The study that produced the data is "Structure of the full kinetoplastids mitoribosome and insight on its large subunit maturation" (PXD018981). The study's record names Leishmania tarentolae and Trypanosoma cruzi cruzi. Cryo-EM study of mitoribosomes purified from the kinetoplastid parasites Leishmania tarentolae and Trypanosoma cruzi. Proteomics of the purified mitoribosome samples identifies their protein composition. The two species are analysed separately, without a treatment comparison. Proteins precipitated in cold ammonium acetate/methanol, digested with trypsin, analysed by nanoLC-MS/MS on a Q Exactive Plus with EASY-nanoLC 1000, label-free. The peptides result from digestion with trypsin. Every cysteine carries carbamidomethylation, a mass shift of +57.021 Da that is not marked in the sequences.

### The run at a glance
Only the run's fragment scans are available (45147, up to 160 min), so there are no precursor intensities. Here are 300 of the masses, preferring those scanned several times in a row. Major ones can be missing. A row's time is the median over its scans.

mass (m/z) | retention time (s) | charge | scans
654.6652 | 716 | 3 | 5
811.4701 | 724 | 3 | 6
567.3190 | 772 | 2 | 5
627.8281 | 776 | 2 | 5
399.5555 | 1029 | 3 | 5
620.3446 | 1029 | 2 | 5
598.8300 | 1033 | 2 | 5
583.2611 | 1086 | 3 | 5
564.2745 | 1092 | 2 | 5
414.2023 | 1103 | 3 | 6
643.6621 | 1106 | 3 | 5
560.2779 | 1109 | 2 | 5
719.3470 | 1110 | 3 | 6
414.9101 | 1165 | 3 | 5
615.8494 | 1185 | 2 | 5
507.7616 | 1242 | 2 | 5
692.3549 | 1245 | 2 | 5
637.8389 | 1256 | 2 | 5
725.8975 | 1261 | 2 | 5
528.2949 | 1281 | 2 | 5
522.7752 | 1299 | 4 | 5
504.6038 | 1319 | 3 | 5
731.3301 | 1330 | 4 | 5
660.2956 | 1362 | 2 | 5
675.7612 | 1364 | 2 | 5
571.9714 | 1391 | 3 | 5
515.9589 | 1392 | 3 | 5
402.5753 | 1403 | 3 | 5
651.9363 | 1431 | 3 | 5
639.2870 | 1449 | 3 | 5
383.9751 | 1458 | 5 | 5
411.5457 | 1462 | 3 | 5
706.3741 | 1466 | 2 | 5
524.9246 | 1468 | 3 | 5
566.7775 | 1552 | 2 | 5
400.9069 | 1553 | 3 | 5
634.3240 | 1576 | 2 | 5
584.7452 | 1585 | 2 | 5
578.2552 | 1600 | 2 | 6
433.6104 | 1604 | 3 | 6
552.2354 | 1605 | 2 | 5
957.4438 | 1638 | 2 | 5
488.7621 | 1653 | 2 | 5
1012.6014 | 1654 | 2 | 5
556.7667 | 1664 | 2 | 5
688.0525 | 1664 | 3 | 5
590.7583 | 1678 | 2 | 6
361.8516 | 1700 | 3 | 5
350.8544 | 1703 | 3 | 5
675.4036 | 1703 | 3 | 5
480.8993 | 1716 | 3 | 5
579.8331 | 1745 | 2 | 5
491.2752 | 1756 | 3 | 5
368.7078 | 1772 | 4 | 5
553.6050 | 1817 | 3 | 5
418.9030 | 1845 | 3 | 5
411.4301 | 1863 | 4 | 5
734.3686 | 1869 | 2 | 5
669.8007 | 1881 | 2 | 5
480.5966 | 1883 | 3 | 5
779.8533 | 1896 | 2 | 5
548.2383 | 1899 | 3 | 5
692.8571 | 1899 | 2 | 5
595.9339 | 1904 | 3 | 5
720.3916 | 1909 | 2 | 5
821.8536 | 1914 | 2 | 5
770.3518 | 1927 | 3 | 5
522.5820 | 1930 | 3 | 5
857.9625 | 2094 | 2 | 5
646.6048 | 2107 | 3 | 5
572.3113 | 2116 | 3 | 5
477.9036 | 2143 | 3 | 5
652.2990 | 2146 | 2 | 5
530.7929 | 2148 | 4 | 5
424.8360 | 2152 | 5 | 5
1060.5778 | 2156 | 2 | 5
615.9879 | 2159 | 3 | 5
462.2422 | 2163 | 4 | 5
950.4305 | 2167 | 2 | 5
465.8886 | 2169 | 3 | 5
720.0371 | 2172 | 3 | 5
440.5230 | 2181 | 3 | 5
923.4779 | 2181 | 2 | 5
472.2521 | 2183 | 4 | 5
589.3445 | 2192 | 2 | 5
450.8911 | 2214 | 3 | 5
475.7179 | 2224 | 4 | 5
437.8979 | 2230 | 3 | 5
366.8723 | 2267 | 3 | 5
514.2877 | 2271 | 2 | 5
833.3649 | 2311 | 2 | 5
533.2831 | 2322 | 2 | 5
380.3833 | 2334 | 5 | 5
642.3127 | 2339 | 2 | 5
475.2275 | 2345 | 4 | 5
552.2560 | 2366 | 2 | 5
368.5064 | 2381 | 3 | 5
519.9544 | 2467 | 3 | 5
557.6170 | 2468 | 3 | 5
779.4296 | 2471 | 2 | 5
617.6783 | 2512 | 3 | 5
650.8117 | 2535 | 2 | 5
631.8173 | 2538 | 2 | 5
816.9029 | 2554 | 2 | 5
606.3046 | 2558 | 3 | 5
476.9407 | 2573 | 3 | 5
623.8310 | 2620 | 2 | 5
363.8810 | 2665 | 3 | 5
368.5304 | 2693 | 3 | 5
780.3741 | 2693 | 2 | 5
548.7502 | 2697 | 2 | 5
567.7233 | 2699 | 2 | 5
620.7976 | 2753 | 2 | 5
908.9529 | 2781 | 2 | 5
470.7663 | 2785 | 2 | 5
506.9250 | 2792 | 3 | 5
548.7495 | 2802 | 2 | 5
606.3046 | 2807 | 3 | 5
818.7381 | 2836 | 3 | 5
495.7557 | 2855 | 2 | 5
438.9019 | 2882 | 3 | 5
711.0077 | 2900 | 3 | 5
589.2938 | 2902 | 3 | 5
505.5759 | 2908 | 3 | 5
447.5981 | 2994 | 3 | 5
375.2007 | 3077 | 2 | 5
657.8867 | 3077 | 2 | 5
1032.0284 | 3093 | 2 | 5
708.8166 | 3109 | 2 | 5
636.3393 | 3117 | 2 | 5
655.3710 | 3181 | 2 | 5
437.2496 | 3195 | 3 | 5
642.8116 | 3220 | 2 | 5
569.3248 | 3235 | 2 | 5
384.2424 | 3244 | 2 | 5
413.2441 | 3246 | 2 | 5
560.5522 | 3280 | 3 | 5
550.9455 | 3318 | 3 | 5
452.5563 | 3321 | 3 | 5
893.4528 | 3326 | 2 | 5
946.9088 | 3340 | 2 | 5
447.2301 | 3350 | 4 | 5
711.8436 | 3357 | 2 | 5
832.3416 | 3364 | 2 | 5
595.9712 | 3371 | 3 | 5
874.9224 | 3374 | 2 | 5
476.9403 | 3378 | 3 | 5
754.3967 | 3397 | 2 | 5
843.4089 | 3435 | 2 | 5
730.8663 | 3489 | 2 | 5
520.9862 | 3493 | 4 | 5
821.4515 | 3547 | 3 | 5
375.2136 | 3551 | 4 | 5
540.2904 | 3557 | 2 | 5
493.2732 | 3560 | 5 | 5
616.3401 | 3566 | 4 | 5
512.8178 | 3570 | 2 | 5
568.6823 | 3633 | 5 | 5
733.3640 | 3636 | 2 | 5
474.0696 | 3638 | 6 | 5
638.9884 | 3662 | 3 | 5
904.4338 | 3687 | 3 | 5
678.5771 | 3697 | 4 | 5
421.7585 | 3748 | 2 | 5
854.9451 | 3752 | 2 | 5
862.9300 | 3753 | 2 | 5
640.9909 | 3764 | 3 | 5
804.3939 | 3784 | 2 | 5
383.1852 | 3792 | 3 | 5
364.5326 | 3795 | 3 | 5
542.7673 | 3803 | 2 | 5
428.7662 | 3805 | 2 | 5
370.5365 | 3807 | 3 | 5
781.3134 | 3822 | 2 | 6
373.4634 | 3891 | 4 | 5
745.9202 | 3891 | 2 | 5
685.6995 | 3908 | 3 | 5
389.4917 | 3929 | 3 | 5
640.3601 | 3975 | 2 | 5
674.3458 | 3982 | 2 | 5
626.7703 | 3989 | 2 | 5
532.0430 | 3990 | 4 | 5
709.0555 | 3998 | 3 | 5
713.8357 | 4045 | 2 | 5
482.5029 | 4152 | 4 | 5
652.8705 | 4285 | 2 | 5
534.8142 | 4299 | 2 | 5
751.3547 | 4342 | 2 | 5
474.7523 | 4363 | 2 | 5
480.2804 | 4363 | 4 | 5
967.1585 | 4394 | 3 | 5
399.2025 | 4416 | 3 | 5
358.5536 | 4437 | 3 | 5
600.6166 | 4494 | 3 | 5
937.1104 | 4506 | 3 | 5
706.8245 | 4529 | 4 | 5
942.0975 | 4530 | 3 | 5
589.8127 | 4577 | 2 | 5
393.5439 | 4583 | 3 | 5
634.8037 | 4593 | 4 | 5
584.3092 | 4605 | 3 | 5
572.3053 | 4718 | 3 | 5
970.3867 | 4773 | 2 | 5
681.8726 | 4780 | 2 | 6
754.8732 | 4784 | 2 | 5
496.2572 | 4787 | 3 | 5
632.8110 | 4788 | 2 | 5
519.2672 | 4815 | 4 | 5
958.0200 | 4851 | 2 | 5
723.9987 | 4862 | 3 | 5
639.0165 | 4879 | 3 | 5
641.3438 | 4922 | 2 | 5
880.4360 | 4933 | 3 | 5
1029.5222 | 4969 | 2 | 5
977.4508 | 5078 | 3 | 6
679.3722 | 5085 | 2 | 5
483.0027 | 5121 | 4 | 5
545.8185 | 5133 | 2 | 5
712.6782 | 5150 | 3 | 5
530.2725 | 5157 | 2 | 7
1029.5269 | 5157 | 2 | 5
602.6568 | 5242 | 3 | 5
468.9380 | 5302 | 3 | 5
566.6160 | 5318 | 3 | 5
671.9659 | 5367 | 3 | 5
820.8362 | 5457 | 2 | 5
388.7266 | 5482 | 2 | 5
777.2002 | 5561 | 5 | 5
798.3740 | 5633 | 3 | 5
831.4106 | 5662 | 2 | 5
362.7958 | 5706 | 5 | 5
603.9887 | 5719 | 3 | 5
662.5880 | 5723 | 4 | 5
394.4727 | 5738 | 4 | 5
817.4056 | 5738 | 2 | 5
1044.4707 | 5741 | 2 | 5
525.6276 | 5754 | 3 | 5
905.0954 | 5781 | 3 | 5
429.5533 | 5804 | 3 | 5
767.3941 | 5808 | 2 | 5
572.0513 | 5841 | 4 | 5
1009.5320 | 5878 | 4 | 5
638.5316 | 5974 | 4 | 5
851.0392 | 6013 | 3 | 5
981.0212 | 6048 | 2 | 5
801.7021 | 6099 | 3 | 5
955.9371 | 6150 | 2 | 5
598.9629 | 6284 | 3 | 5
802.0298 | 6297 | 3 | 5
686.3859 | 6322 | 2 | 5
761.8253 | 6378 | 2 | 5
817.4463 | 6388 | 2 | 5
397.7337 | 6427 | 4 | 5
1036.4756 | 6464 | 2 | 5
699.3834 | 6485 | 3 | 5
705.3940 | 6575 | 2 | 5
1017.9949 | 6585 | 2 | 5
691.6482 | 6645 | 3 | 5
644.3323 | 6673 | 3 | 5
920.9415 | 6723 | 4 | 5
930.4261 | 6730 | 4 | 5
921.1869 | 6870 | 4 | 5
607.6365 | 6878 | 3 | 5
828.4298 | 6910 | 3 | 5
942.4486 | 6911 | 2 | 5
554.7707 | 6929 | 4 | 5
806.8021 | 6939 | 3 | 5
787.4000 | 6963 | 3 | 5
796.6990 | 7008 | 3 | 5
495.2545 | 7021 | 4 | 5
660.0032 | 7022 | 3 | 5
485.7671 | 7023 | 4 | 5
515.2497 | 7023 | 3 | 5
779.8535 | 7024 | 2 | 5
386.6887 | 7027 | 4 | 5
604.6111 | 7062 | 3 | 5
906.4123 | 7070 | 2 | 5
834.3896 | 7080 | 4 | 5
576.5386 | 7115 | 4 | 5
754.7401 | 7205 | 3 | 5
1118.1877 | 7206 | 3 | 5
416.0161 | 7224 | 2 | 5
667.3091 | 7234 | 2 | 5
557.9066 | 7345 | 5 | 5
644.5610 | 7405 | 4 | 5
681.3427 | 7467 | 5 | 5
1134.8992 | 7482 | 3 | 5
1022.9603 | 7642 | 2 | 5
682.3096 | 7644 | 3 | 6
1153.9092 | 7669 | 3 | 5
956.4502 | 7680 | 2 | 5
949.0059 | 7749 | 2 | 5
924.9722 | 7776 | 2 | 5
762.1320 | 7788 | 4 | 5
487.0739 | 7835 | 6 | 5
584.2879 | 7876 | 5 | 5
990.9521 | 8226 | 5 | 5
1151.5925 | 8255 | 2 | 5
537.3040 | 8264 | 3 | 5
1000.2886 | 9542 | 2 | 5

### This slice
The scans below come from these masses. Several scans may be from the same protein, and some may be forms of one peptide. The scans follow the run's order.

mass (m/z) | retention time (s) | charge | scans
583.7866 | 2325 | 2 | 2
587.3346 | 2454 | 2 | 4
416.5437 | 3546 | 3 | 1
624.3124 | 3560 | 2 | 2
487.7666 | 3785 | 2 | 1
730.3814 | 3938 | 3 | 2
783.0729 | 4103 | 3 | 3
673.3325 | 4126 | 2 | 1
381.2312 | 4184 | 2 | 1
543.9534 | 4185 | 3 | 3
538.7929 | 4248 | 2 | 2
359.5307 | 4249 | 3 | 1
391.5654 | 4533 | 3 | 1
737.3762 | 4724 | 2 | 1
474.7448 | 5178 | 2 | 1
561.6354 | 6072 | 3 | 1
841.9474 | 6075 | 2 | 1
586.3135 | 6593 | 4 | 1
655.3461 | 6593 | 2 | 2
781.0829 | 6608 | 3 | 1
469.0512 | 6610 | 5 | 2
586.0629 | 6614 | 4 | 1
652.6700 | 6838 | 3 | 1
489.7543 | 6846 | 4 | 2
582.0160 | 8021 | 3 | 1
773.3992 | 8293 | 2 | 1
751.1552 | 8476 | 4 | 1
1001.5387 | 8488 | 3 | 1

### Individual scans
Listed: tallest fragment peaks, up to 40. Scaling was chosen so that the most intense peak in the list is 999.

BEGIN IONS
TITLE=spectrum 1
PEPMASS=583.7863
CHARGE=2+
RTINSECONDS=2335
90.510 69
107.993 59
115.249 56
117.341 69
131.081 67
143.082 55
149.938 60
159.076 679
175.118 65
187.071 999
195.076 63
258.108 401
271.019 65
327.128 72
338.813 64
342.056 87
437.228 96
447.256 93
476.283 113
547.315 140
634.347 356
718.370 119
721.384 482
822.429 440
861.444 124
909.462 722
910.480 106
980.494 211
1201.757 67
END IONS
What it could be:
1. DAASTSSASTLR (firm, 99%)
Source protein: Putative mitochondrial RNA binding protein (C3747_81g27, A0A2V2WLN7, Trypanosoma cruzi)
Peaks accounted for: 187.071 b2, 909.462 y9, 159.076 a2, 721.384 y7, 822.429 y8, 258.108 b3, 634.347 y6, 980.494 y10, 547.315 y5, 476.283 y4, 327.128 b4-H2O, 175.118 y1, 143.082 internal AA

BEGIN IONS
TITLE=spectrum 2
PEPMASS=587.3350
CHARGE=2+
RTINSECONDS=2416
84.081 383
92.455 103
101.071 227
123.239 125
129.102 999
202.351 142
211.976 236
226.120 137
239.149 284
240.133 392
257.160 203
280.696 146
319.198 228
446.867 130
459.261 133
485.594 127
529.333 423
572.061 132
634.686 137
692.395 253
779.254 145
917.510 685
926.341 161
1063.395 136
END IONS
What it could be:
1. KQPQYPLTAK (good, 90%)
Source protein: Putative mitochondrial RNA binding protein (C3747_81g27, A0A2V2WLN7, Trypanosoma cruzi)
Peaks accounted for: 129.102 y1-H2O, 917.510 y8, 529.333 y5, 240.133 b2-NH3, 84.081 imm. K-NH3, 239.149 b2-H2O, 692.395 y6, 319.198 y3, 101.071 imm. Q, 257.160 b2, 226.120 internal QP, 459.261 y8++

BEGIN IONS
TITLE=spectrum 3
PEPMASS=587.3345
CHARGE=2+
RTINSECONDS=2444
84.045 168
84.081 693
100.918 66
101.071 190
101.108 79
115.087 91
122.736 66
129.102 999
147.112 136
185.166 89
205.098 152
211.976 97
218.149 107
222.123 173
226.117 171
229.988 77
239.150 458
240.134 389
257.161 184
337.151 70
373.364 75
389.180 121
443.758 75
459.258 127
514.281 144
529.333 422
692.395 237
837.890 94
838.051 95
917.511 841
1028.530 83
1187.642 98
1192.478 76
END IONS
The same precursor as scan 2 and at about the same time. Shared peaks include that scan's b2, y5, y6, y8 and y8++.
What it could be:
1. KQPQYPLTAK (firm, 99%)
Source protein: Putative mitochondrial RNA binding protein (C3747_81g27, A0A2V2WLN7, Trypanosoma cruzi)
Peaks accounted for: 129.102 y1-H2O, 917.511 y8, 84.081 imm. K-NH3, 239.150 b2-H2O, 529.333 y5, 240.134 b2-NH3, 692.395 y6, 101.071 imm. Q, 257.161 b2, 226.117 internal QP, 84.045 imm. Q-NH3, 514.281 b9++, 147.112 y1, 459.258 y8++, 389.180 internal PQY, 218.149 y2, 1028.530 y9-NH3, 101.108 a1

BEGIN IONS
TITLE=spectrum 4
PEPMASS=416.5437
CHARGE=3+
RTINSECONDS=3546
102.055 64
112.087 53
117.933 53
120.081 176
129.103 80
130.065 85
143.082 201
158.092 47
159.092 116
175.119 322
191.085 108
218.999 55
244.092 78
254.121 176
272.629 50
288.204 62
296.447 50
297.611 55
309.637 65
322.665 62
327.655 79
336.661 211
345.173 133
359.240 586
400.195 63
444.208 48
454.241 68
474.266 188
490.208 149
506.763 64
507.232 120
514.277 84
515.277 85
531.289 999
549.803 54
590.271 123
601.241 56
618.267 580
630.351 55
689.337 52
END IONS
What it could be:
1. SMRDQVGDAIR (firm, 99%)
Source protein: Putative mitochondrial RNA binding protein (C3747_81g27, A0A2V2WLN7, Trypanosoma cruzi)
Peaks accounted for: 531.289 y5, 359.240 y3, 618.267 b5, 175.119 y1, 474.266 y4, 490.208 b4, 590.271 a5, 191.085 a2, 515.277 y9++, 244.092 internal DQ, 309.637 b5++, 506.763 y9-NH3++, 400.195 internal RDQ, 288.204 y2, 601.241 b5-NH3, 630.351 y6, 112.087 imm. R-NH3, 158.092 y1-NH3

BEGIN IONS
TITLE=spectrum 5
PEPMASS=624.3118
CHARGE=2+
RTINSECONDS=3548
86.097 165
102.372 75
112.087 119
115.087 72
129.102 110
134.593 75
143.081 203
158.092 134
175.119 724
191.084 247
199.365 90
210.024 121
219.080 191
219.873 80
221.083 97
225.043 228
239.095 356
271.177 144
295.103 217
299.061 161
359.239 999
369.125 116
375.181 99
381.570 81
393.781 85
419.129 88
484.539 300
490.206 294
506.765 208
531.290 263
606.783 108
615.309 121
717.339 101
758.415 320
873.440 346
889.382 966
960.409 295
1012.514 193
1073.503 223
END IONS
The same neutral mass as scan 4, in a different charge state and at about the same time. The peaks in common include that scan's b4, y1, y3 and y5.
What it could be:
1. SMRDQVGDAIR (firm, 99%)
Source protein: Putative mitochondrial RNA binding protein (C3747_81g27, A0A2V2WLN7, Trypanosoma cruzi)
Peaks accounted for: 359.239 y3, 889.382 b8, 175.119 y1, 873.440 y8, 758.415 y7, 960.409 b9, 490.206 b4, 531.290 y5, 191.084 a2, 1073.503 b10, 506.765 y9-NH3++, 1012.514 y9-NH3, 219.080 b2, 86.097 imm. L/I, 271.177 y2-NH3, 158.092 y1-NH3, 615.309 p-H2O++, 112.087 imm. R-NH3, 717.339 b6, 375.181 b3

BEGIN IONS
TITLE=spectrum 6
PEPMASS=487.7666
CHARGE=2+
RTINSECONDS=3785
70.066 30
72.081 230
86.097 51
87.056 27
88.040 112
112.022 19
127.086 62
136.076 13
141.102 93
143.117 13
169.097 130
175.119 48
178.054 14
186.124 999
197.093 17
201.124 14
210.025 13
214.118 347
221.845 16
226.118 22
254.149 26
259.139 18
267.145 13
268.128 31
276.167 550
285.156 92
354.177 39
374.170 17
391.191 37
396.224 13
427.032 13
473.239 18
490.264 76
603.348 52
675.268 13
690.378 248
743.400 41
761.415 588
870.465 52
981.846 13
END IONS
What it could be:
1. NVASIVDTR (firm, 99%)
Source protein: Putative mitochondrial RNA binding protein (C3747_81g27, A0A2V2WLN7, Trypanosoma cruzi)
Peaks accounted for: 186.124 a2, 761.415 y7, 276.167 y2, 214.118 b2, 690.378 y6, 72.081 imm. V, 88.040 imm. D, 285.156 b3, 490.264 y4, 603.348 y5, 86.097 imm. L/I, 175.119 y1, 743.400 y7-H2O, 354.177 b4-H2O, 391.191 y3, 268.128 b3-NH3, 87.056 a1, 259.139 y2-NH3, 473.239 y4-NH3, 197.093 b2-NH3, 374.170 y3-NH3, 201.124 internal SI, 267.145 b3-H2O

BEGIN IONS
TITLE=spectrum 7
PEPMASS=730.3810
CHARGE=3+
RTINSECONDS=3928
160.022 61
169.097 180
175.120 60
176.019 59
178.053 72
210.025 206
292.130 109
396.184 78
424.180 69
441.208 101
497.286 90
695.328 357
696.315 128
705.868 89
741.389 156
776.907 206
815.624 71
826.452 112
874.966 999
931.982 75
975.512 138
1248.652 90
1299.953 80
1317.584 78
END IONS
What it could be:
1. APASNPVAAPETTTVREPQPR (firm, 99%)
Source protein: Putative mitochondrial RNA binding protein (C3747_81g27, A0A2V2WLN7, Trypanosoma cruzi)
Peaks accounted for: 874.966 y16++, 776.907 y14++, 169.097 b2, 741.389 y13++, 975.512 y18++, 826.452 y15++, 441.208 b5, 497.286 y4, 705.868 y12++, 931.982 y17++, 424.180 b5-NH3, 175.120 y1

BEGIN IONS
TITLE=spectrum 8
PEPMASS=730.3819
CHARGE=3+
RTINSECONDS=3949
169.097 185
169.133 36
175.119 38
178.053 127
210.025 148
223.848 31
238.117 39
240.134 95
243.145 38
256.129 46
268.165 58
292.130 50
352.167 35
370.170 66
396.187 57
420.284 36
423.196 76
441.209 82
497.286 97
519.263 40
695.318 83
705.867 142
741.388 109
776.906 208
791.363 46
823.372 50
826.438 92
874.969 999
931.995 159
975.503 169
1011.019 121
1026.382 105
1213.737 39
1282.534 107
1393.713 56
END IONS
Same precursor as scan 7 and at about the same time. The peaks in common include scan 7's y4, y12++, y13++, y14++, y15++, y16++, y17++ and y18++.
What it could be:
1. APASNPVAAPETTTVREPQPR (firm, 99%)
Source protein: Putative mitochondrial RNA binding protein (C3747_81g27, A0A2V2WLN7, Trypanosoma cruzi)
Peaks accounted for: 874.969 y16++, 776.906 y14++, 169.097 b2, 975.503 y18++, 931.995 y17++, 705.867 y12++, 1011.019 y19++, 741.388 y13++, 497.286 y4, 240.134 b3, 826.438 y15++, 441.209 b5, 423.196 b5-H2O, 370.170 internal PASN, 268.165 internal PVA, 1393.713 y12-NH3, 256.129 internal PAS, 238.117 internal PAS-H2O, 175.119 y1

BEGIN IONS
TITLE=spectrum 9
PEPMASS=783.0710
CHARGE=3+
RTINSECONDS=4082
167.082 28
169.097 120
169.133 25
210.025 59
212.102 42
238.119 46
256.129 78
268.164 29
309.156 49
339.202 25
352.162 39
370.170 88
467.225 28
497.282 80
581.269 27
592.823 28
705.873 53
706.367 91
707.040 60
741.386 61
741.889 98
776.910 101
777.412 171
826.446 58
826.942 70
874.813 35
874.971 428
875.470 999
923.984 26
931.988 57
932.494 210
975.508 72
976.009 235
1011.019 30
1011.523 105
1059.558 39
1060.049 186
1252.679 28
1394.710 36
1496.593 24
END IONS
Compared with scan 8, this peptide measures about 158.07 Da heavier. Recurring here: that scan's y12++, y13++, y14++, y15++, y16++, y17++, y18++ and y19++.
What it could be:
1. ASAPASNPVAAPETTTVREPQPR (firm, 99%)
Source protein: Putative mitochondrial RNA binding protein (C3747_81g27, A0A2V2WLN7, Trypanosoma cruzi)
Peaks accounted for: 874.971 y16++, 777.412 y14++ 13C, 776.910 y14++, 741.889 y13++ 13C, 370.170 internal PASN, 497.282 y4, 256.129 internal SAP, 975.508 y18++, 826.942 y15++ 13C, 741.386 y13++, 826.446 y15++, 931.988 y17++, 705.873 y12++, 309.156 b4-H2O, 238.119 internal SAP-H2O, 212.102 b3-H2O, 1059.558 y20++, 1011.019 y19++, 268.164 internal PVA, 592.823 y10++, 467.225 b6-H2O, 581.269 b7-H2O, 339.202 internal PVAA

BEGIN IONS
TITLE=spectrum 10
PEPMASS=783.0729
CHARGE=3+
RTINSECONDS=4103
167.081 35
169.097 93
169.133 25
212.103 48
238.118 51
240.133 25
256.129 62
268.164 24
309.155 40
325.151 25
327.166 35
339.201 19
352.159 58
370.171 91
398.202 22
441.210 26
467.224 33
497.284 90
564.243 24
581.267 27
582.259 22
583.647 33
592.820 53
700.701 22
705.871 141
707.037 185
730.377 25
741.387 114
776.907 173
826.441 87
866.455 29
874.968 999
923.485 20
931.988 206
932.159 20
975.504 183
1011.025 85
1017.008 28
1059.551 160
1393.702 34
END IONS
The same precursor as scan 9 and at about the same time. Shared peaks include scan 9's y13++, y14++, y15++, y16++, y17++, y18++, y19++ and y20++.
What it could be:
1. ASAPASNPVAAPETTTVREPQPR (firm, 99%)
Source protein: Putative mitochondrial RNA binding protein (C3747_81g27, A0A2V2WLN7, Trypanosoma cruzi)
Peaks accounted for: 874.968 y16++, 931.988 y17++, 975.504 y18++, 776.907 y14++, 1059.551 y20++, 705.871 y12++, 741.387 y13++, 169.097 internal AP, 370.171 internal PASN, 497.284 y4, 826.441 y15++, 1011.025 y19++, 256.129 internal SAP, 592.820 y10++, 238.118 internal SAP-H2O, 212.103 b3-H2O, 309.155 b4-H2O, 327.166 b4, 1393.702 y12-NH3, 467.224 b6-H2O, 866.455 y16-NH3++, 581.267 b7-H2O, 240.133 internal APA, 730.377 y21+++, 268.164 internal PVA, 398.202 b5, 339.201 internal PVAA

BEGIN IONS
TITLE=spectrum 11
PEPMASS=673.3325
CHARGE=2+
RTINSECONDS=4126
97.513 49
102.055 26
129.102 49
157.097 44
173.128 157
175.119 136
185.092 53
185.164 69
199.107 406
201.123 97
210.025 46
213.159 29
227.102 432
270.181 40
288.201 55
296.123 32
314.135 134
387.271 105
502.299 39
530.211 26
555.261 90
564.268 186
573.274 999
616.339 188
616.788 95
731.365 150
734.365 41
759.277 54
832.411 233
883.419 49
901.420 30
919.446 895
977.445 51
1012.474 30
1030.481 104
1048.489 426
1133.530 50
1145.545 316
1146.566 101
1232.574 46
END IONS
What it could be:
1. ISPESTDNDVLR (firm, 99%)
Source protein: Putative mitochondrial RNA binding protein (C3747_81g27, A0A2V2WLN7, Trypanosoma cruzi)
Peaks accounted for: 573.274 y10++, 919.446 y8, 227.102 internal PE, 1048.489 y9, 199.107 internal PE-CO, 1145.545 y10, 832.411 y7, 616.339 y5, 564.268 y10-H2O++, 173.128 a2, 731.365 y6, 175.119 y1, 314.135 internal SPE, 387.271 y3, 1030.481 y9-H2O, 201.123 b2, 616.788 y11++, 185.164 internal VL-CO, 288.201 y2, 185.092 internal SP, 1232.574 y11, 157.097 internal SP-CO, 270.181 a3, 502.299 y4, 296.123 internal SPE-H2O, 213.159 internal VL, 530.211 internal PESTD, 102.055 imm. E

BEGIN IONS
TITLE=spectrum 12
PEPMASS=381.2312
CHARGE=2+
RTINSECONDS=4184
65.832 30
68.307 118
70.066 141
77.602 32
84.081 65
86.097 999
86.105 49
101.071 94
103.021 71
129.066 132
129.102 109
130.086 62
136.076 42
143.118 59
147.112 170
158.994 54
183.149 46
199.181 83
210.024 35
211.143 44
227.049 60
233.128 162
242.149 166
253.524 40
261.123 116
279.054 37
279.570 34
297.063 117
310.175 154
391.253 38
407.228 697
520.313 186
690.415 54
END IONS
What it could be:
1. AGLLPYK (firm, 99%)
Source protein: Putative mitochondrial RNA binding protein (C3747_81g27, A0A2V2WLN7, Trypanosoma cruzi)
Peaks accounted for: 86.097 imm. L/I, 407.228 y3, 520.313 y4, 147.112 y1, 242.149 b3, 233.128 internal PY-CO, 310.175 y2, 70.066 imm. P, 129.066 b2, 261.123 internal PY, 129.102 y1-H2O, 101.071 a2, 84.081 imm. K-NH3, 130.086 y1-NH3, 690.415 y6, 183.149 internal LP-CO, 211.143 internal LP, 136.076 imm. Y

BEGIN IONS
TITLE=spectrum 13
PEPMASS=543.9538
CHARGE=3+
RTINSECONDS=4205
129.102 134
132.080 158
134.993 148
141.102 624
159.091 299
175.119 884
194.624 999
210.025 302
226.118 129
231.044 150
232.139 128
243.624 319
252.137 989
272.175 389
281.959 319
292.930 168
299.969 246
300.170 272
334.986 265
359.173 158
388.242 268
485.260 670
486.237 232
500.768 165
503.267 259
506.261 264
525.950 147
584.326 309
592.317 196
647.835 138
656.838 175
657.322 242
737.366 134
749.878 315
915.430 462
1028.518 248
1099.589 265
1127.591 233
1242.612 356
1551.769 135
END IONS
What it could be:
1. LWEDRNTLVN[+0.9840]GRR (firm, 99%)
Source protein: Putative mitochondrial RNA binding protein (C3747_81g27, A0A2V2WLN7, Trypanosoma cruzi)
Peaks accounted for: 194.624 y3++, 252.137 y4++, 175.119 y1, 485.260 y4-H2O, 915.430 b7, 272.175 a2, 1242.612 b10, 243.624 y4-NH3++, 749.878 y12-H2O++, 159.091 imm. W, 300.170 b2, 388.242 y3, 1099.589 a9, 506.261 y12+++, 503.267 y4, 1028.518 b8, 657.322 y11-NH3++, 1127.591 b9, 486.237 y4-NH3, 592.317 y10-H2O++, 656.838 y11-H2O++

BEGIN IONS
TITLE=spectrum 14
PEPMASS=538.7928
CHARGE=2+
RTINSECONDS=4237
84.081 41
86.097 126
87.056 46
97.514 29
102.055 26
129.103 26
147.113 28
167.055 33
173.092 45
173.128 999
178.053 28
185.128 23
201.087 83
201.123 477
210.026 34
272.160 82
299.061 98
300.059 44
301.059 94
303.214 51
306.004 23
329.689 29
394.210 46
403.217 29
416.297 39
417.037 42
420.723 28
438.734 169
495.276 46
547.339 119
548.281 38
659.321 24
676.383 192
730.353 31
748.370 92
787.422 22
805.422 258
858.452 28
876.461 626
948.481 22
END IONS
What it could be:
1. SLAEEMLRK (firm, 99%)
Source protein: Putative mitochondrial RNA binding protein (C3747_81g27, A0A2V2WLN7, Trypanosoma cruzi)
Peaks accounted for: 173.128 a2, 876.461 y7, 201.123 b2, 805.422 y6, 676.383 y5, 438.734 y7++, 86.097 imm. L/I, 547.339 y4, 201.087 internal AE, 272.160 b3, 303.214 y2, 394.210 y6-H2O++, 495.276 y8++, 173.092 internal AE-CO, 84.081 imm. K-NH3, 416.297 y3, 329.689 y5-H2O++, 403.217 y6++, 147.113 y1, 858.452 y7-H2O, 102.055 imm. E, 129.103 y1-H2O, 185.128 internal LA

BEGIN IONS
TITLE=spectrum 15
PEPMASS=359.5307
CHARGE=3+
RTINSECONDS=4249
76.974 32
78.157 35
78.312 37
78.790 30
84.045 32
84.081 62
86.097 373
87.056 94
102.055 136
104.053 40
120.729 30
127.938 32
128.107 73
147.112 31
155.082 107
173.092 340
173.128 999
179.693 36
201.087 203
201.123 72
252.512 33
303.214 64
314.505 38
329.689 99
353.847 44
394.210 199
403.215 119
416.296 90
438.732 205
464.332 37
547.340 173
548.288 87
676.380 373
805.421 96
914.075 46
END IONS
The same neutral mass as scan 14, in a different charge state and at about the same time. Shared peaks include that scan's y1, y2, y3, y4, y5, y6, y6++ and y7++.
What it could be:
1. SLAEEMLRK (firm, 99%)
Source protein: Putative mitochondrial RNA binding protein (C3747_81g27, A0A2V2WLN7, Trypanosoma cruzi)
Peaks accounted for: 173.128 a2, 676.380 y5, 86.097 imm. L/I, 173.092 internal AE-CO, 438.732 y7++, 201.087 internal AE, 394.210 y6-H2O++, 547.340 y4, 102.055 imm. E, 403.215 y6++, 329.689 y5-H2O++, 805.421 y6, 416.296 y3, 201.123 b2, 303.214 y2, 84.081 imm. K-NH3, 104.053 imm. M, 84.045 imm. E-H2O, 147.112 y1

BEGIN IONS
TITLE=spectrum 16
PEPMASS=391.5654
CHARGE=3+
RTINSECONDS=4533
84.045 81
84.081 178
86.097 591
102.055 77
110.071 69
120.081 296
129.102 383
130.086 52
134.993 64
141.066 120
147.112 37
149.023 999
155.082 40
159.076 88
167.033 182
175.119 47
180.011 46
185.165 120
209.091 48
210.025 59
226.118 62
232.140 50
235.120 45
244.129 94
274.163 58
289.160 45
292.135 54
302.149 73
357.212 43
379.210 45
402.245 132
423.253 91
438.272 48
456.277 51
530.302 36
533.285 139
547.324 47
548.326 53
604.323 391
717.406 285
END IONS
What it could be:
1. IVDKLAMLNR (firm, 99%)
Source protein: Putative mitochondrial RNA binding protein (C3747_81g27, A0A2V2WLN7, Trypanosoma cruzi)
Peaks accounted for: 86.097 imm. L/I, 604.323 y5, 717.406 y6, 84.081 imm. K-NH3, 533.285 y4, 402.245 y3, 185.165 a2, 423.253 y7++, 456.277 b4, 438.272 b4-H2O, 175.119 y1, 289.160 y2, 357.212 internal DKL, 530.302 y9++

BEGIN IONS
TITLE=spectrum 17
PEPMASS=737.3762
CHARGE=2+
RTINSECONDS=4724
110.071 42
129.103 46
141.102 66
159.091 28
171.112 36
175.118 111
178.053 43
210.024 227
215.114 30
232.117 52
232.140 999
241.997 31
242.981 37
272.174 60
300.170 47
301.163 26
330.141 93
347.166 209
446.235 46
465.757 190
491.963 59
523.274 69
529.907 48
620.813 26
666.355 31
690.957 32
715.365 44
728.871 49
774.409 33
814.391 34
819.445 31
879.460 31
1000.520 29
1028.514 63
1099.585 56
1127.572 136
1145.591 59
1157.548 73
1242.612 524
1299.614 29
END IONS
Relative to scan 13, this peptide measures about 156.10 Da lighter. Shared peaks include that scan's b2, b8, b9, b10 and y1. Shifted by that mass: that scan's y3 to 232.140 (y2 here), y4 to 347.166 (y3 here).
What it could be:
1. LWEDRNTLVN[+0.9840]GR (firm, 99%)
Source protein: Putative mitochondrial RNA binding protein (C3747_81g27, A0A2V2WLN7, Trypanosoma cruzi)
Peaks accounted for: 232.140 y2, 1242.612 b10, 347.166 y3, 465.757 y8++, 1127.572 b9, 175.118 y1, 330.141 y3-NH3, 1157.548 y10-NH3, 523.274 y9++, 1028.514 b8, 272.174 a2, 1099.585 a9, 300.170 b2, 446.235 y4, 774.409 y7, 215.114 y2-NH3, 1000.520 a8, 159.091 imm. W

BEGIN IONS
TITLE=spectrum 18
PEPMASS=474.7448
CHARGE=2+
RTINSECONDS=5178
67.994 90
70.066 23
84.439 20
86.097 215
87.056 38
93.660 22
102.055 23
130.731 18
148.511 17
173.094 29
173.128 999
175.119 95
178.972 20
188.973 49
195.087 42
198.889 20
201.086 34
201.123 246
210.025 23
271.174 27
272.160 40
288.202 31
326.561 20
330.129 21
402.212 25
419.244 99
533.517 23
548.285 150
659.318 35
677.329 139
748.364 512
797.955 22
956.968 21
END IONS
Against scan 15, the neutral mass is about 128.10 Da lighter. Shared peaks include scan 15's b2. Moved by the same mass: scan 15's y2 to 175.119 (y1 here), y3 to 288.202 (y2 here), y4 to 419.244 (y3 here), y5 to 548.285 (y4 here), y6 to 677.329 (y5 here).
What it could be:
1. SLAEEMLR (firm, 99%)
Source protein: Putative mitochondrial RNA binding protein (C3747_81g27, A0A2V2WLN7, Trypanosoma cruzi)
Peaks accounted for: 173.128 a2, 748.364 y6, 201.123 b2, 86.097 imm. L/I, 548.285 y4, 677.329 y5, 419.244 y3, 175.119 y1, 272.160 b3, 659.318 y5-H2O, 201.086 internal AE, 288.202 y2, 173.094 internal AE-CO, 271.174 y2-NH3, 402.212 y3-NH3, 102.055 imm. E, 330.129 internal AEE

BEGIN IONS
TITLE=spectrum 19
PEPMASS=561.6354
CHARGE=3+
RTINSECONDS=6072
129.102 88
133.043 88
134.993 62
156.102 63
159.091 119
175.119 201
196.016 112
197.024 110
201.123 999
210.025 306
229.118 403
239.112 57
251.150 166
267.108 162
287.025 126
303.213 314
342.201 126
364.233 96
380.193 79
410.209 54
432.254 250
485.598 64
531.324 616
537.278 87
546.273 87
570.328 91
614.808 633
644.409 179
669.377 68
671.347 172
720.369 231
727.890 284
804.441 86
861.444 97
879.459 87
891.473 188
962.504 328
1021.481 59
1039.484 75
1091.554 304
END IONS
What it could be:
1. DILLHEASCIVEKR (firm, 99%)
Source protein: Putative mitochondrial RNA binding protein (C3747_81g27, A0A2V2WLN7, Trypanosoma cruzi)
Peaks accounted for: 201.123 a2, 614.808 y10++, 531.324 y4, 229.118 b2, 962.504 y8, 303.213 y2, 1091.554 y9, 727.890 y12++, 432.254 y3, 175.119 y1, 891.473 y7, 644.409 y5, 671.347 y11++, 251.150 internal LH, 267.108 internal HE, 342.201 b3, 861.444 b8-H2O, 364.233 internal LLH, 133.043 imm. C(cam), 879.459 b8, 546.273 y9++, 537.278 y9-H2O++, 804.441 y6, 380.193 internal LHE, 1039.484 b9, 485.598 y12+++, 1021.481 b9-H2O, 239.112 internal HE-CO

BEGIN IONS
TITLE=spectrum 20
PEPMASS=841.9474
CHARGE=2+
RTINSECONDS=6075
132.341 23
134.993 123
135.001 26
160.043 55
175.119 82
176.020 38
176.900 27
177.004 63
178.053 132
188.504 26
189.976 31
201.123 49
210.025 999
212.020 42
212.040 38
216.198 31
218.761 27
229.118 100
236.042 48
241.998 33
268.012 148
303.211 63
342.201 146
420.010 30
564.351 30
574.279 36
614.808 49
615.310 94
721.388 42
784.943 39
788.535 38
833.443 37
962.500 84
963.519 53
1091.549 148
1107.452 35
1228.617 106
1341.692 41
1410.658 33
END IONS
The same neutral mass as scan 19, in a different charge state and at about the same time. Shared peaks include that scan's b2, b3, y1, y2, y8, y9 and y10++.
What it could be:
1. DILLHEASCIVEKR (firm, 99%)
Source protein: Putative mitochondrial RNA binding protein (C3747_81g27, A0A2V2WLN7, Trypanosoma cruzi)
Peaks accounted for: 1091.549 y9, 342.201 b3, 1228.617 y10, 229.118 b2, 962.500 y8, 175.119 y1, 303.211 y2, 614.808 y10++, 201.123 a2, 721.388 b6, 1341.692 y11, 833.443 p-NH3++

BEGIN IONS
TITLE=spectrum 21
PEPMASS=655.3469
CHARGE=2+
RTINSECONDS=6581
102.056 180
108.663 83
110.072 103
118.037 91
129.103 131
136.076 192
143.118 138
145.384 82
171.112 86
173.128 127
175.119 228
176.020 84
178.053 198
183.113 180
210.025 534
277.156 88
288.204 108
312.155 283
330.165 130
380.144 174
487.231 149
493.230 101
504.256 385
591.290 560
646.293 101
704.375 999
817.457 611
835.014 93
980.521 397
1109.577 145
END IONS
What it could be:
1. LSEYLLSPMTR (firm, 99%)
Source protein: a variant or close relative of Putative mitochondrial RNA binding protein (C3747_81g27, A0A2V2WLN7, Trypanosoma cruzi)
Peaks accounted for: 704.375 y6, 817.457 y7, 591.290 y5, 980.521 y8, 504.256 y4, 312.155 b3-H2O, 175.119 y1, 136.076 imm. Y, 102.056 imm. E, 183.113 b2-H2O, 380.144 internal SEY, 487.231 y4-NH3, 330.165 b3, 173.128 a2, 493.230 b4, 277.156 internal YL

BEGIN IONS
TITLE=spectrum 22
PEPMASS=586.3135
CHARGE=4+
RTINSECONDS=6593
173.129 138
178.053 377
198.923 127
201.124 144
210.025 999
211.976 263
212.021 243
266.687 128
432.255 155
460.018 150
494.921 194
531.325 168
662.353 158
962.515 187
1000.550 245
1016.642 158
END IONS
What it could be:
1. LSSSQRDILLHEASCIVEKR with an M+1 precursor (good, 90%)
Source protein: Putative mitochondrial RNA binding protein (C3747_81g27, A0A2V2WLN7, Trypanosoma cruzi)
Peaks accounted for: 1000.550 b9, 962.515 y8, 531.325 y4, 662.353 y11-H2O++, 432.255 y3, 201.124 b2, 173.129 a2

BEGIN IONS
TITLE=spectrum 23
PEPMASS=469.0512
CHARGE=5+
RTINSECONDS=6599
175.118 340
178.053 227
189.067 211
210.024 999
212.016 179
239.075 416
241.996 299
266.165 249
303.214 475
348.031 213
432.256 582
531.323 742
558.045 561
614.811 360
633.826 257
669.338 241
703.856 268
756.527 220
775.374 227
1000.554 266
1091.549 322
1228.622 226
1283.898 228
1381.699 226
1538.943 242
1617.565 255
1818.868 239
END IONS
Relative to scan 19, the neutral mass is about 658.34 Da heavier. The peaks in common include scan 19's y1, y2, y3, y4, y9 and y10++. Moved by the same mass: that scan's b3 to 1000.554 (b9 here).
What it could be:
1. LSSSQRDILLHEASCIVEKR (good, 90%)
Source protein: Putative mitochondrial RNA binding protein (C3747_81g27, A0A2V2WLN7, Trypanosoma cruzi)
Peaks accounted for: 531.323 y4, 432.256 y3, 303.214 y2, 614.811 y10++, 175.118 y1, 1091.549 y9, 1000.554 b9, 266.165 y4++, 1228.622 y10

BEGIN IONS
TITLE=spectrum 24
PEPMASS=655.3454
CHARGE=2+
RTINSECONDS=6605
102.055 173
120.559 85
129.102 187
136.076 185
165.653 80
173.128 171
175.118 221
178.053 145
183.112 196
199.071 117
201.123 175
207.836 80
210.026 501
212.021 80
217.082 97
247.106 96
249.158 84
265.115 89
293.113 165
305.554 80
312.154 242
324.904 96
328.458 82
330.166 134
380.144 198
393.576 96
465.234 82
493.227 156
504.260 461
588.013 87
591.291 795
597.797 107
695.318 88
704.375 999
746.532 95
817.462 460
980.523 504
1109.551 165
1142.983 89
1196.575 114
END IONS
Same precursor as scan 21 and at about the same time. The peaks in common include scan 21's b3, b4, y1, y4, y5, y6, y7 and y8.
What it could be:
1. LSEYLLSPMTR (firm, 99%)
Source protein: a variant or close relative of Putative mitochondrial RNA binding protein (C3747_81g27, A0A2V2WLN7, Trypanosoma cruzi)
Peaks accounted for: 704.375 y6, 591.291 y5, 980.523 y8, 504.260 y4, 817.462 y7, 312.154 b3-H2O, 175.118 y1, 380.144 internal SEY, 183.112 b2-H2O, 136.076 imm. Y, 201.123 b2, 102.055 imm. E, 173.128 a2, 1109.551 y9, 293.113 internal EY, 493.227 b4, 330.166 b3, 199.071 internal SE-H2O, 1196.575 y10, 217.082 internal SE, 465.234 a4

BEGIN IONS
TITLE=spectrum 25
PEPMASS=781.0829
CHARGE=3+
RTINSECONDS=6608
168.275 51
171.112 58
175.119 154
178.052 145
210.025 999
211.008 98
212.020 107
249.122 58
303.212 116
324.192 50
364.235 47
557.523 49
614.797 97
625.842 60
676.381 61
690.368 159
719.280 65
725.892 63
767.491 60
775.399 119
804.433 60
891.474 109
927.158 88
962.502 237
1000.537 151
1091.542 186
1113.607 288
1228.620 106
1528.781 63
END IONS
Same neutral mass as scan 23, at another charge and at about the same time. Shared peaks include scan 23's b9, y1, y2, y9, y10 and y10++.
What it could be:
1. LSSSQRDILLHEASCIVEKR (good, 90%)
Source protein: Putative mitochondrial RNA binding protein (C3747_81g27, A0A2V2WLN7, Trypanosoma cruzi)
Peaks accounted for: 1113.607 b10, 962.502 y8, 1091.542 y9, 690.368 b12++, 175.119 y1, 1000.537 b9, 775.399 p-NH3+++, 303.212 y2, 891.474 y7, 1228.620 y10, 614.797 y10++, 725.892 b13++, 804.433 y6, 625.842 b11++, 364.235 internal LLH

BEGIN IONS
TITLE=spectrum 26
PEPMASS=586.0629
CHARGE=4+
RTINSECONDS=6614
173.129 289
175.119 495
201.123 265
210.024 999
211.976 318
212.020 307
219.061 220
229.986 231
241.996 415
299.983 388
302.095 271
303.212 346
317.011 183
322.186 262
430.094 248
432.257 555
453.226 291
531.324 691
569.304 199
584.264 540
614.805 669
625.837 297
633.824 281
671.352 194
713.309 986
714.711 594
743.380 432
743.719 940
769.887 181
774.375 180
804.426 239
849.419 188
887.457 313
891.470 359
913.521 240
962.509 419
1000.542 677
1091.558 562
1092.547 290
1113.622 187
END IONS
Same neutral mass as scan 23, in a different charge state and at about the same time. Recurring here: scan 23's b9, y1, y2, y3, y4, y9 and y10++.
What it could be:
1. LSSSQRDILLHEASCIVEKR (firm, 99%)
Source protein: Putative mitochondrial RNA binding protein (C3747_81g27, A0A2V2WLN7, Trypanosoma cruzi)
Peaks accounted for: 743.719 y19+++ 13C, 531.324 y4, 1000.542 b9, 614.805 y10++, 1091.558 y9, 432.257 y3, 175.119 y1, 743.380 y19+++, 962.509 y8, 891.470 y7, 303.212 y2, 887.457 b8, 625.837 b11++, 173.129 a2, 201.123 b2, 804.426 y6, 671.352 y11++, 849.419 b15++, 1113.622 b10, 774.375 b7

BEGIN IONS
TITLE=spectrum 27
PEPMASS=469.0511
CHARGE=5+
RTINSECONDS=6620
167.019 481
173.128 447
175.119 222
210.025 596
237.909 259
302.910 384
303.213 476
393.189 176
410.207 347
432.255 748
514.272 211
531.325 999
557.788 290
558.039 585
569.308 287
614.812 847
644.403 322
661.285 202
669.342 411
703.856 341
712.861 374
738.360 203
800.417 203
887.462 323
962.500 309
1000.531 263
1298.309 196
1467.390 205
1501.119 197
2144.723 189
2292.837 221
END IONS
Same precursor as scan 23 and at about the same time. Recurring here: scan 23's y1, y2, y3, y4 and y10++.
What it could be:
1. LSSSQRDILLHEASCIVEKR (good, 90%)
Source protein: Putative mitochondrial RNA binding protein (C3747_81g27, A0A2V2WLN7, Trypanosoma cruzi)
Peaks accounted for: 531.325 y4, 614.812 y10++, 432.255 y3, 303.213 y2, 173.128 a2, 410.207 y10+++, 887.462 b8, 644.403 y5, 962.500 y8, 1000.531 b9, 175.119 y1

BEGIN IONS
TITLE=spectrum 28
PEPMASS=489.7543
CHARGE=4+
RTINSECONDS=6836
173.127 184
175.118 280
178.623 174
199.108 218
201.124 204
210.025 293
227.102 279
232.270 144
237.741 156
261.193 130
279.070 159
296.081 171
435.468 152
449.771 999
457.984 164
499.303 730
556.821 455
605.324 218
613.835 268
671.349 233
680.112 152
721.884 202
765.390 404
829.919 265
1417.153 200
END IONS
What it could be:
1. ISPESTDNDVLRLFGHR (firm, 99%)
Source protein: Putative mitochondrial RNA binding protein (C3747_81g27, A0A2V2WLN7, Trypanosoma cruzi)
Peaks accounted for: 449.771 y7++, 499.303 y8++, 556.821 y9++, 765.390 y13++, 175.118 y1, 227.102 internal PE, 613.835 y10++, 829.919 y14++, 671.349 y11++, 199.108 internal PE-CO, 605.324 y10-NH3++, 201.124 b2, 721.884 y12++, 173.127 a2

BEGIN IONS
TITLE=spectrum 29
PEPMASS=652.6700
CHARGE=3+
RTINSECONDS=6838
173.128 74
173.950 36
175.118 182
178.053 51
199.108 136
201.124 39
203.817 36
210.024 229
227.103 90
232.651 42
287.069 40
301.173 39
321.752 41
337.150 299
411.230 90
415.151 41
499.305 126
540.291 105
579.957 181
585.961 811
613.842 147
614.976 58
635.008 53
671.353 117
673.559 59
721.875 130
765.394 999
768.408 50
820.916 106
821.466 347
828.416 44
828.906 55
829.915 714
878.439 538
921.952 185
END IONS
The same neutral mass as scan 28, in a different charge state and at about the same time. Shared peaks include that scan's b2, y1, y8++, y10++, y11++, y12++, y13++ and y14++.
What it could be:
1. ISPESTDNDVLRLFGHR (firm, 99%)
Source protein: Putative mitochondrial RNA binding protein (C3747_81g27, A0A2V2WLN7, Trypanosoma cruzi)
Peaks accounted for: 765.394 y13++, 585.961 y15+++, 829.915 y14++, 878.439 y15++, 921.952 y16++, 175.118 y1, 613.842 y10++, 199.108 internal PE-CO, 721.875 y12++, 499.305 y8++, 671.353 y11++, 820.916 y14-H2O++, 227.103 internal PE, 173.128 a2, 614.976 y16+++, 201.124 b2

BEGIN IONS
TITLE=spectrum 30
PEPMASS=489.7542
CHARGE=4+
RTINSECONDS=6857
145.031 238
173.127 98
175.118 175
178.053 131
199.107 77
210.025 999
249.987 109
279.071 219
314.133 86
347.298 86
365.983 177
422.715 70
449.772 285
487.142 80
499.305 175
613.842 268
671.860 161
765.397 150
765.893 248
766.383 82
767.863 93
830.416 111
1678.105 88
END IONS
The same precursor as scan 28 and at about the same time. Recurring here: that scan's y1, y7++, y8++, y10++ and y13++.
What it could be:
1. ISPESTDNDVLRLFGHR (good, 90%)
Source protein: Putative mitochondrial RNA binding protein (C3747_81g27, A0A2V2WLN7, Trypanosoma cruzi)
Peaks accounted for: 449.772 y7++, 613.842 y10++, 765.893 y13++ 13C, 499.305 y8++, 175.118 y1, 765.397 y13++, 173.127 a2, 314.133 internal SPE

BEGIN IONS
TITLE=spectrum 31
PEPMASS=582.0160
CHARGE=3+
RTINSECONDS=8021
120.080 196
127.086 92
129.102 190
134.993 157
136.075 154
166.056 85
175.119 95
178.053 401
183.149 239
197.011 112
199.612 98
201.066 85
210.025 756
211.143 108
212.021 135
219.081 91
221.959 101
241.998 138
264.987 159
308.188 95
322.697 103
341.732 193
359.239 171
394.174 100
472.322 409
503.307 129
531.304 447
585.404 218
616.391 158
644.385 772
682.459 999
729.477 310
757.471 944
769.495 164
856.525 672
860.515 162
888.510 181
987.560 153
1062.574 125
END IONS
What it could be:
1. RFQVLLMSSPLLLAR (firm, 99%)
Source protein: Putative mitochondrial RNA binding protein (C3747_81g27, A0A2V2WLN7, Trypanosoma cruzi)
Peaks accounted for: 682.459 y6, 757.471 b6, 644.385 b5, 856.525 y8, 531.304 b4, 472.322 y4, 729.477 a6, 183.149 internal PL-CO, 585.404 y5, 120.080 imm. F, 341.732 y6++, 888.510 b7, 359.239 y3, 769.495 y7, 860.515 a7, 616.391 a5, 987.560 y9, 503.307 a4, 1062.574 b9, 211.143 internal PL, 322.697 b5++, 175.119 y1, 219.081 internal MS

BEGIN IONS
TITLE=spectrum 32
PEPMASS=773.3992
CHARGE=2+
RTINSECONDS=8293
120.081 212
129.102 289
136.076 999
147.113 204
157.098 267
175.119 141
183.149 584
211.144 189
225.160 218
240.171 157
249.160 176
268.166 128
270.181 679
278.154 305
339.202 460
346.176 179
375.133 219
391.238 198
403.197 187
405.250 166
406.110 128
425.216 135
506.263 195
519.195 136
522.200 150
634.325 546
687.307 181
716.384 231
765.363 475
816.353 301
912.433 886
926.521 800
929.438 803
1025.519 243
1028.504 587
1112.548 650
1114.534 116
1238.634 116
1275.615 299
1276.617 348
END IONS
What it could be:
1. VGLYSIFMGADIMK with an M+1 precursor (firm, 99%)
Source protein: Putative mitochondrial RNA binding protein (C3747_81g27, A0A2V2WLN7, Trypanosoma cruzi)
Peaks accounted for: 136.076 imm. Y, 912.433 y8, 270.181 b3, 1112.548 y10, 634.325 y6, 765.363 y7, 1276.617 y11 13C, 278.154 y2, 1275.615 y11, 129.102 a2, 157.098 b2, 1025.519 y9, 375.133 internal MGAD, 120.081 imm. F, 147.113 y1, 391.238 y3, 506.263 y4

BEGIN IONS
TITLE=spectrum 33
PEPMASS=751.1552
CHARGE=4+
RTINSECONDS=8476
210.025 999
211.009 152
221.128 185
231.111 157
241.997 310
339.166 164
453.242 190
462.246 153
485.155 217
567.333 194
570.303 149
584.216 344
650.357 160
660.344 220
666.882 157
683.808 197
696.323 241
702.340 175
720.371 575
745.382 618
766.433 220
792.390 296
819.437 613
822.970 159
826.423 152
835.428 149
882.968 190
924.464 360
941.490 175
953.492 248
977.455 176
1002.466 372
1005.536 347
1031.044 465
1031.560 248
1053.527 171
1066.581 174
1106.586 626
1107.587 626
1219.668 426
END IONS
What it could be:
1. QKENVLNVPSM[+15.9949]TLAQLLTSVVGEMQKK (good, 90%)
Source protein: a variant or close relative of Putative mitochondrial RNA binding protein (C3747_81g27, A0A2V2WLN7, Trypanosoma cruzi)
Peaks accounted for: 1106.586 y10, 1107.587 y10 13C, 819.437 y7, 720.371 y6, 1219.668 y11, 1005.536 y9, 766.433 y14++, 882.968 b16-H2O++, 822.970 y15++, 666.882 y12++, 826.423 b15-H2O++, 835.428 b15++

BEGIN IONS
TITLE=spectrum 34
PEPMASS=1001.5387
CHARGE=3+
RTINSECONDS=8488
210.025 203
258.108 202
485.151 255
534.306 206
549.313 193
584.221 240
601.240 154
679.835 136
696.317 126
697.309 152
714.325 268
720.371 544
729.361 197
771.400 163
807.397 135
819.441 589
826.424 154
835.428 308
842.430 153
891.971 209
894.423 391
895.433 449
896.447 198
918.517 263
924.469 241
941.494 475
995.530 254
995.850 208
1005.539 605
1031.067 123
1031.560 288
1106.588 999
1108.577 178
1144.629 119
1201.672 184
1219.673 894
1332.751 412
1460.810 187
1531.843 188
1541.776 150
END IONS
What it could be:
1. QKENVLNVPSM[+15.9949]TLAQLLTSVVGEMQKK with an M+1 precursor (good, 90%)
Source protein: a variant or close relative of Putative mitochondrial RNA binding protein (C3747_81g27, A0A2V2WLN7, Trypanosoma cruzi)
Peaks accounted for: 1106.588 y10, 1219.673 y11, 1005.539 y9, 819.441 y7, 720.371 y6, 1332.751 y12, 835.428 b15++, 918.517 y8, 995.530 p-NH3+++, 891.971 b16++, 534.306 y4, 1531.843 y14, 1460.810 y13, 1201.672 y11-H2O, 771.400 b14++, 826.424 b15-H2O++, 1541.776 b14

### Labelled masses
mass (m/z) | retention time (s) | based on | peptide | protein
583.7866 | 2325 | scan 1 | DAASTSSASTLR | Putative mitochondrial RNA binding protein (A0A2V2WLN7)
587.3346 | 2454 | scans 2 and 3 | KQPQYPLTAK | Putative mitochondrial RNA binding protein (A0A2V2WLN7)
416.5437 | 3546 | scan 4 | SMRDQVGDAIR | Putative mitochondrial RNA binding protein (A0A2V2WLN7)
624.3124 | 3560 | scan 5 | SMRDQVGDAIR | Putative mitochondrial RNA binding protein (A0A2V2WLN7)
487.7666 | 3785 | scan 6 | NVASIVDTR | Putative mitochondrial RNA binding protein (A0A2V2WLN7)
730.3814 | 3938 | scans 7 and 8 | APASNPVAAPETTTVREPQPR | Putative mitochondrial RNA binding protein (A0A2V2WLN7)
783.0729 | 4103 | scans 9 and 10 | ASAPASNPVAAPETTTVREPQPR | Putative mitochondrial RNA binding protein (A0A2V2WLN7)
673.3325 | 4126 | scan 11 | ISPESTDNDVLR | Putative mitochondrial RNA binding protein (A0A2V2WLN7)
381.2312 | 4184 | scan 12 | AGLLPYK | Putative mitochondrial RNA binding protein (A0A2V2WLN7)
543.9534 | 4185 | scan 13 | LWEDRNTLVN[+0.9840]GRR | Putative mitochondrial RNA binding protein (A0A2V2WLN7)
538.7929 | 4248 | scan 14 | SLAEEMLRK | Putative mitochondrial RNA binding protein (A0A2V2WLN7)
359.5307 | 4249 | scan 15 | SLAEEMLRK | Putative mitochondrial RNA binding protein (A0A2V2WLN7)
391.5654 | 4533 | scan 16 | IVDKLAMLNR | Putative mitochondrial RNA binding protein (A0A2V2WLN7)
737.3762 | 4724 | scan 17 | LWEDRNTLVN[+0.9840]GR | Putative mitochondrial RNA binding protein (A0A2V2WLN7)
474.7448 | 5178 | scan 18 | SLAEEMLR | Putative mitochondrial RNA binding protein (A0A2V2WLN7)
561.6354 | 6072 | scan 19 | DILLHEASCIVEKR | Putative mitochondrial RNA binding protein (A0A2V2WLN7)
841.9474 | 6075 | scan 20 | DILLHEASCIVEKR | Putative mitochondrial RNA binding protein (A0A2V2WLN7)
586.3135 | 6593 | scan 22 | LSSSQRDILLHEASCIVEKR with an M+1 precursor | Putative mitochondrial RNA binding protein (A0A2V2WLN7)
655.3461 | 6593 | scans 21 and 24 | LSEYLLSPMTR | a variant or close relative of Putative mitochondrial RNA binding protein (A0A2V2WLN7)
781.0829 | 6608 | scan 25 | LSSSQRDILLHEASCIVEKR | Putative mitochondrial RNA binding protein (A0A2V2WLN7)
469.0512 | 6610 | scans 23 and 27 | LSSSQRDILLHEASCIVEKR | Putative mitochondrial RNA binding protein (A0A2V2WLN7)
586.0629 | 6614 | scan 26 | LSSSQRDILLHEASCIVEKR | Putative mitochondrial RNA binding protein (A0A2V2WLN7)
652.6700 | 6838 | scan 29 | ISPESTDNDVLRLFGHR | Putative mitochondrial RNA binding protein (A0A2V2WLN7)
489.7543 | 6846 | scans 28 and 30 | ISPESTDNDVLRLFGHR | Putative mitochondrial RNA binding protein (A0A2V2WLN7)
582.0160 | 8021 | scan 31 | RFQVLLMSSPLLLAR | Putative mitochondrial RNA binding protein (A0A2V2WLN7)
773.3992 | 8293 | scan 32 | VGLYSIFMGADIMK with an M+1 precursor | Putative mitochondrial RNA binding protein (A0A2V2WLN7)
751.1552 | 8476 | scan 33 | QKENVLNVPSM[+15.9949]TLAQLLTSVVGEMQKK | a variant or close relative of Putative mitochondrial RNA binding protein (A0A2V2WLN7)
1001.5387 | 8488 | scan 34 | QKENVLNVPSM[+15.9949]TLAQLLTSVVGEMQKK with an M+1 precursor | a variant or close relative of Putative mitochondrial RNA binding protein (A0A2V2WLN7)

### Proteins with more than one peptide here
- Scans 1, 2, 3, 4, 5, 6, 7, 8, 9, 10, 11, 12, 13, 14, 15, 16, 17, 18, 19, 20, 21, 22, 23, 24, 25, 26, 27, 28, 29, 30, 31, 32, 33 and 34: 20 peptides of Putative mitochondrial RNA binding protein (C3747_81g27, A0A2V2WLN7, Trypanosoma cruzi) or of its close relatives.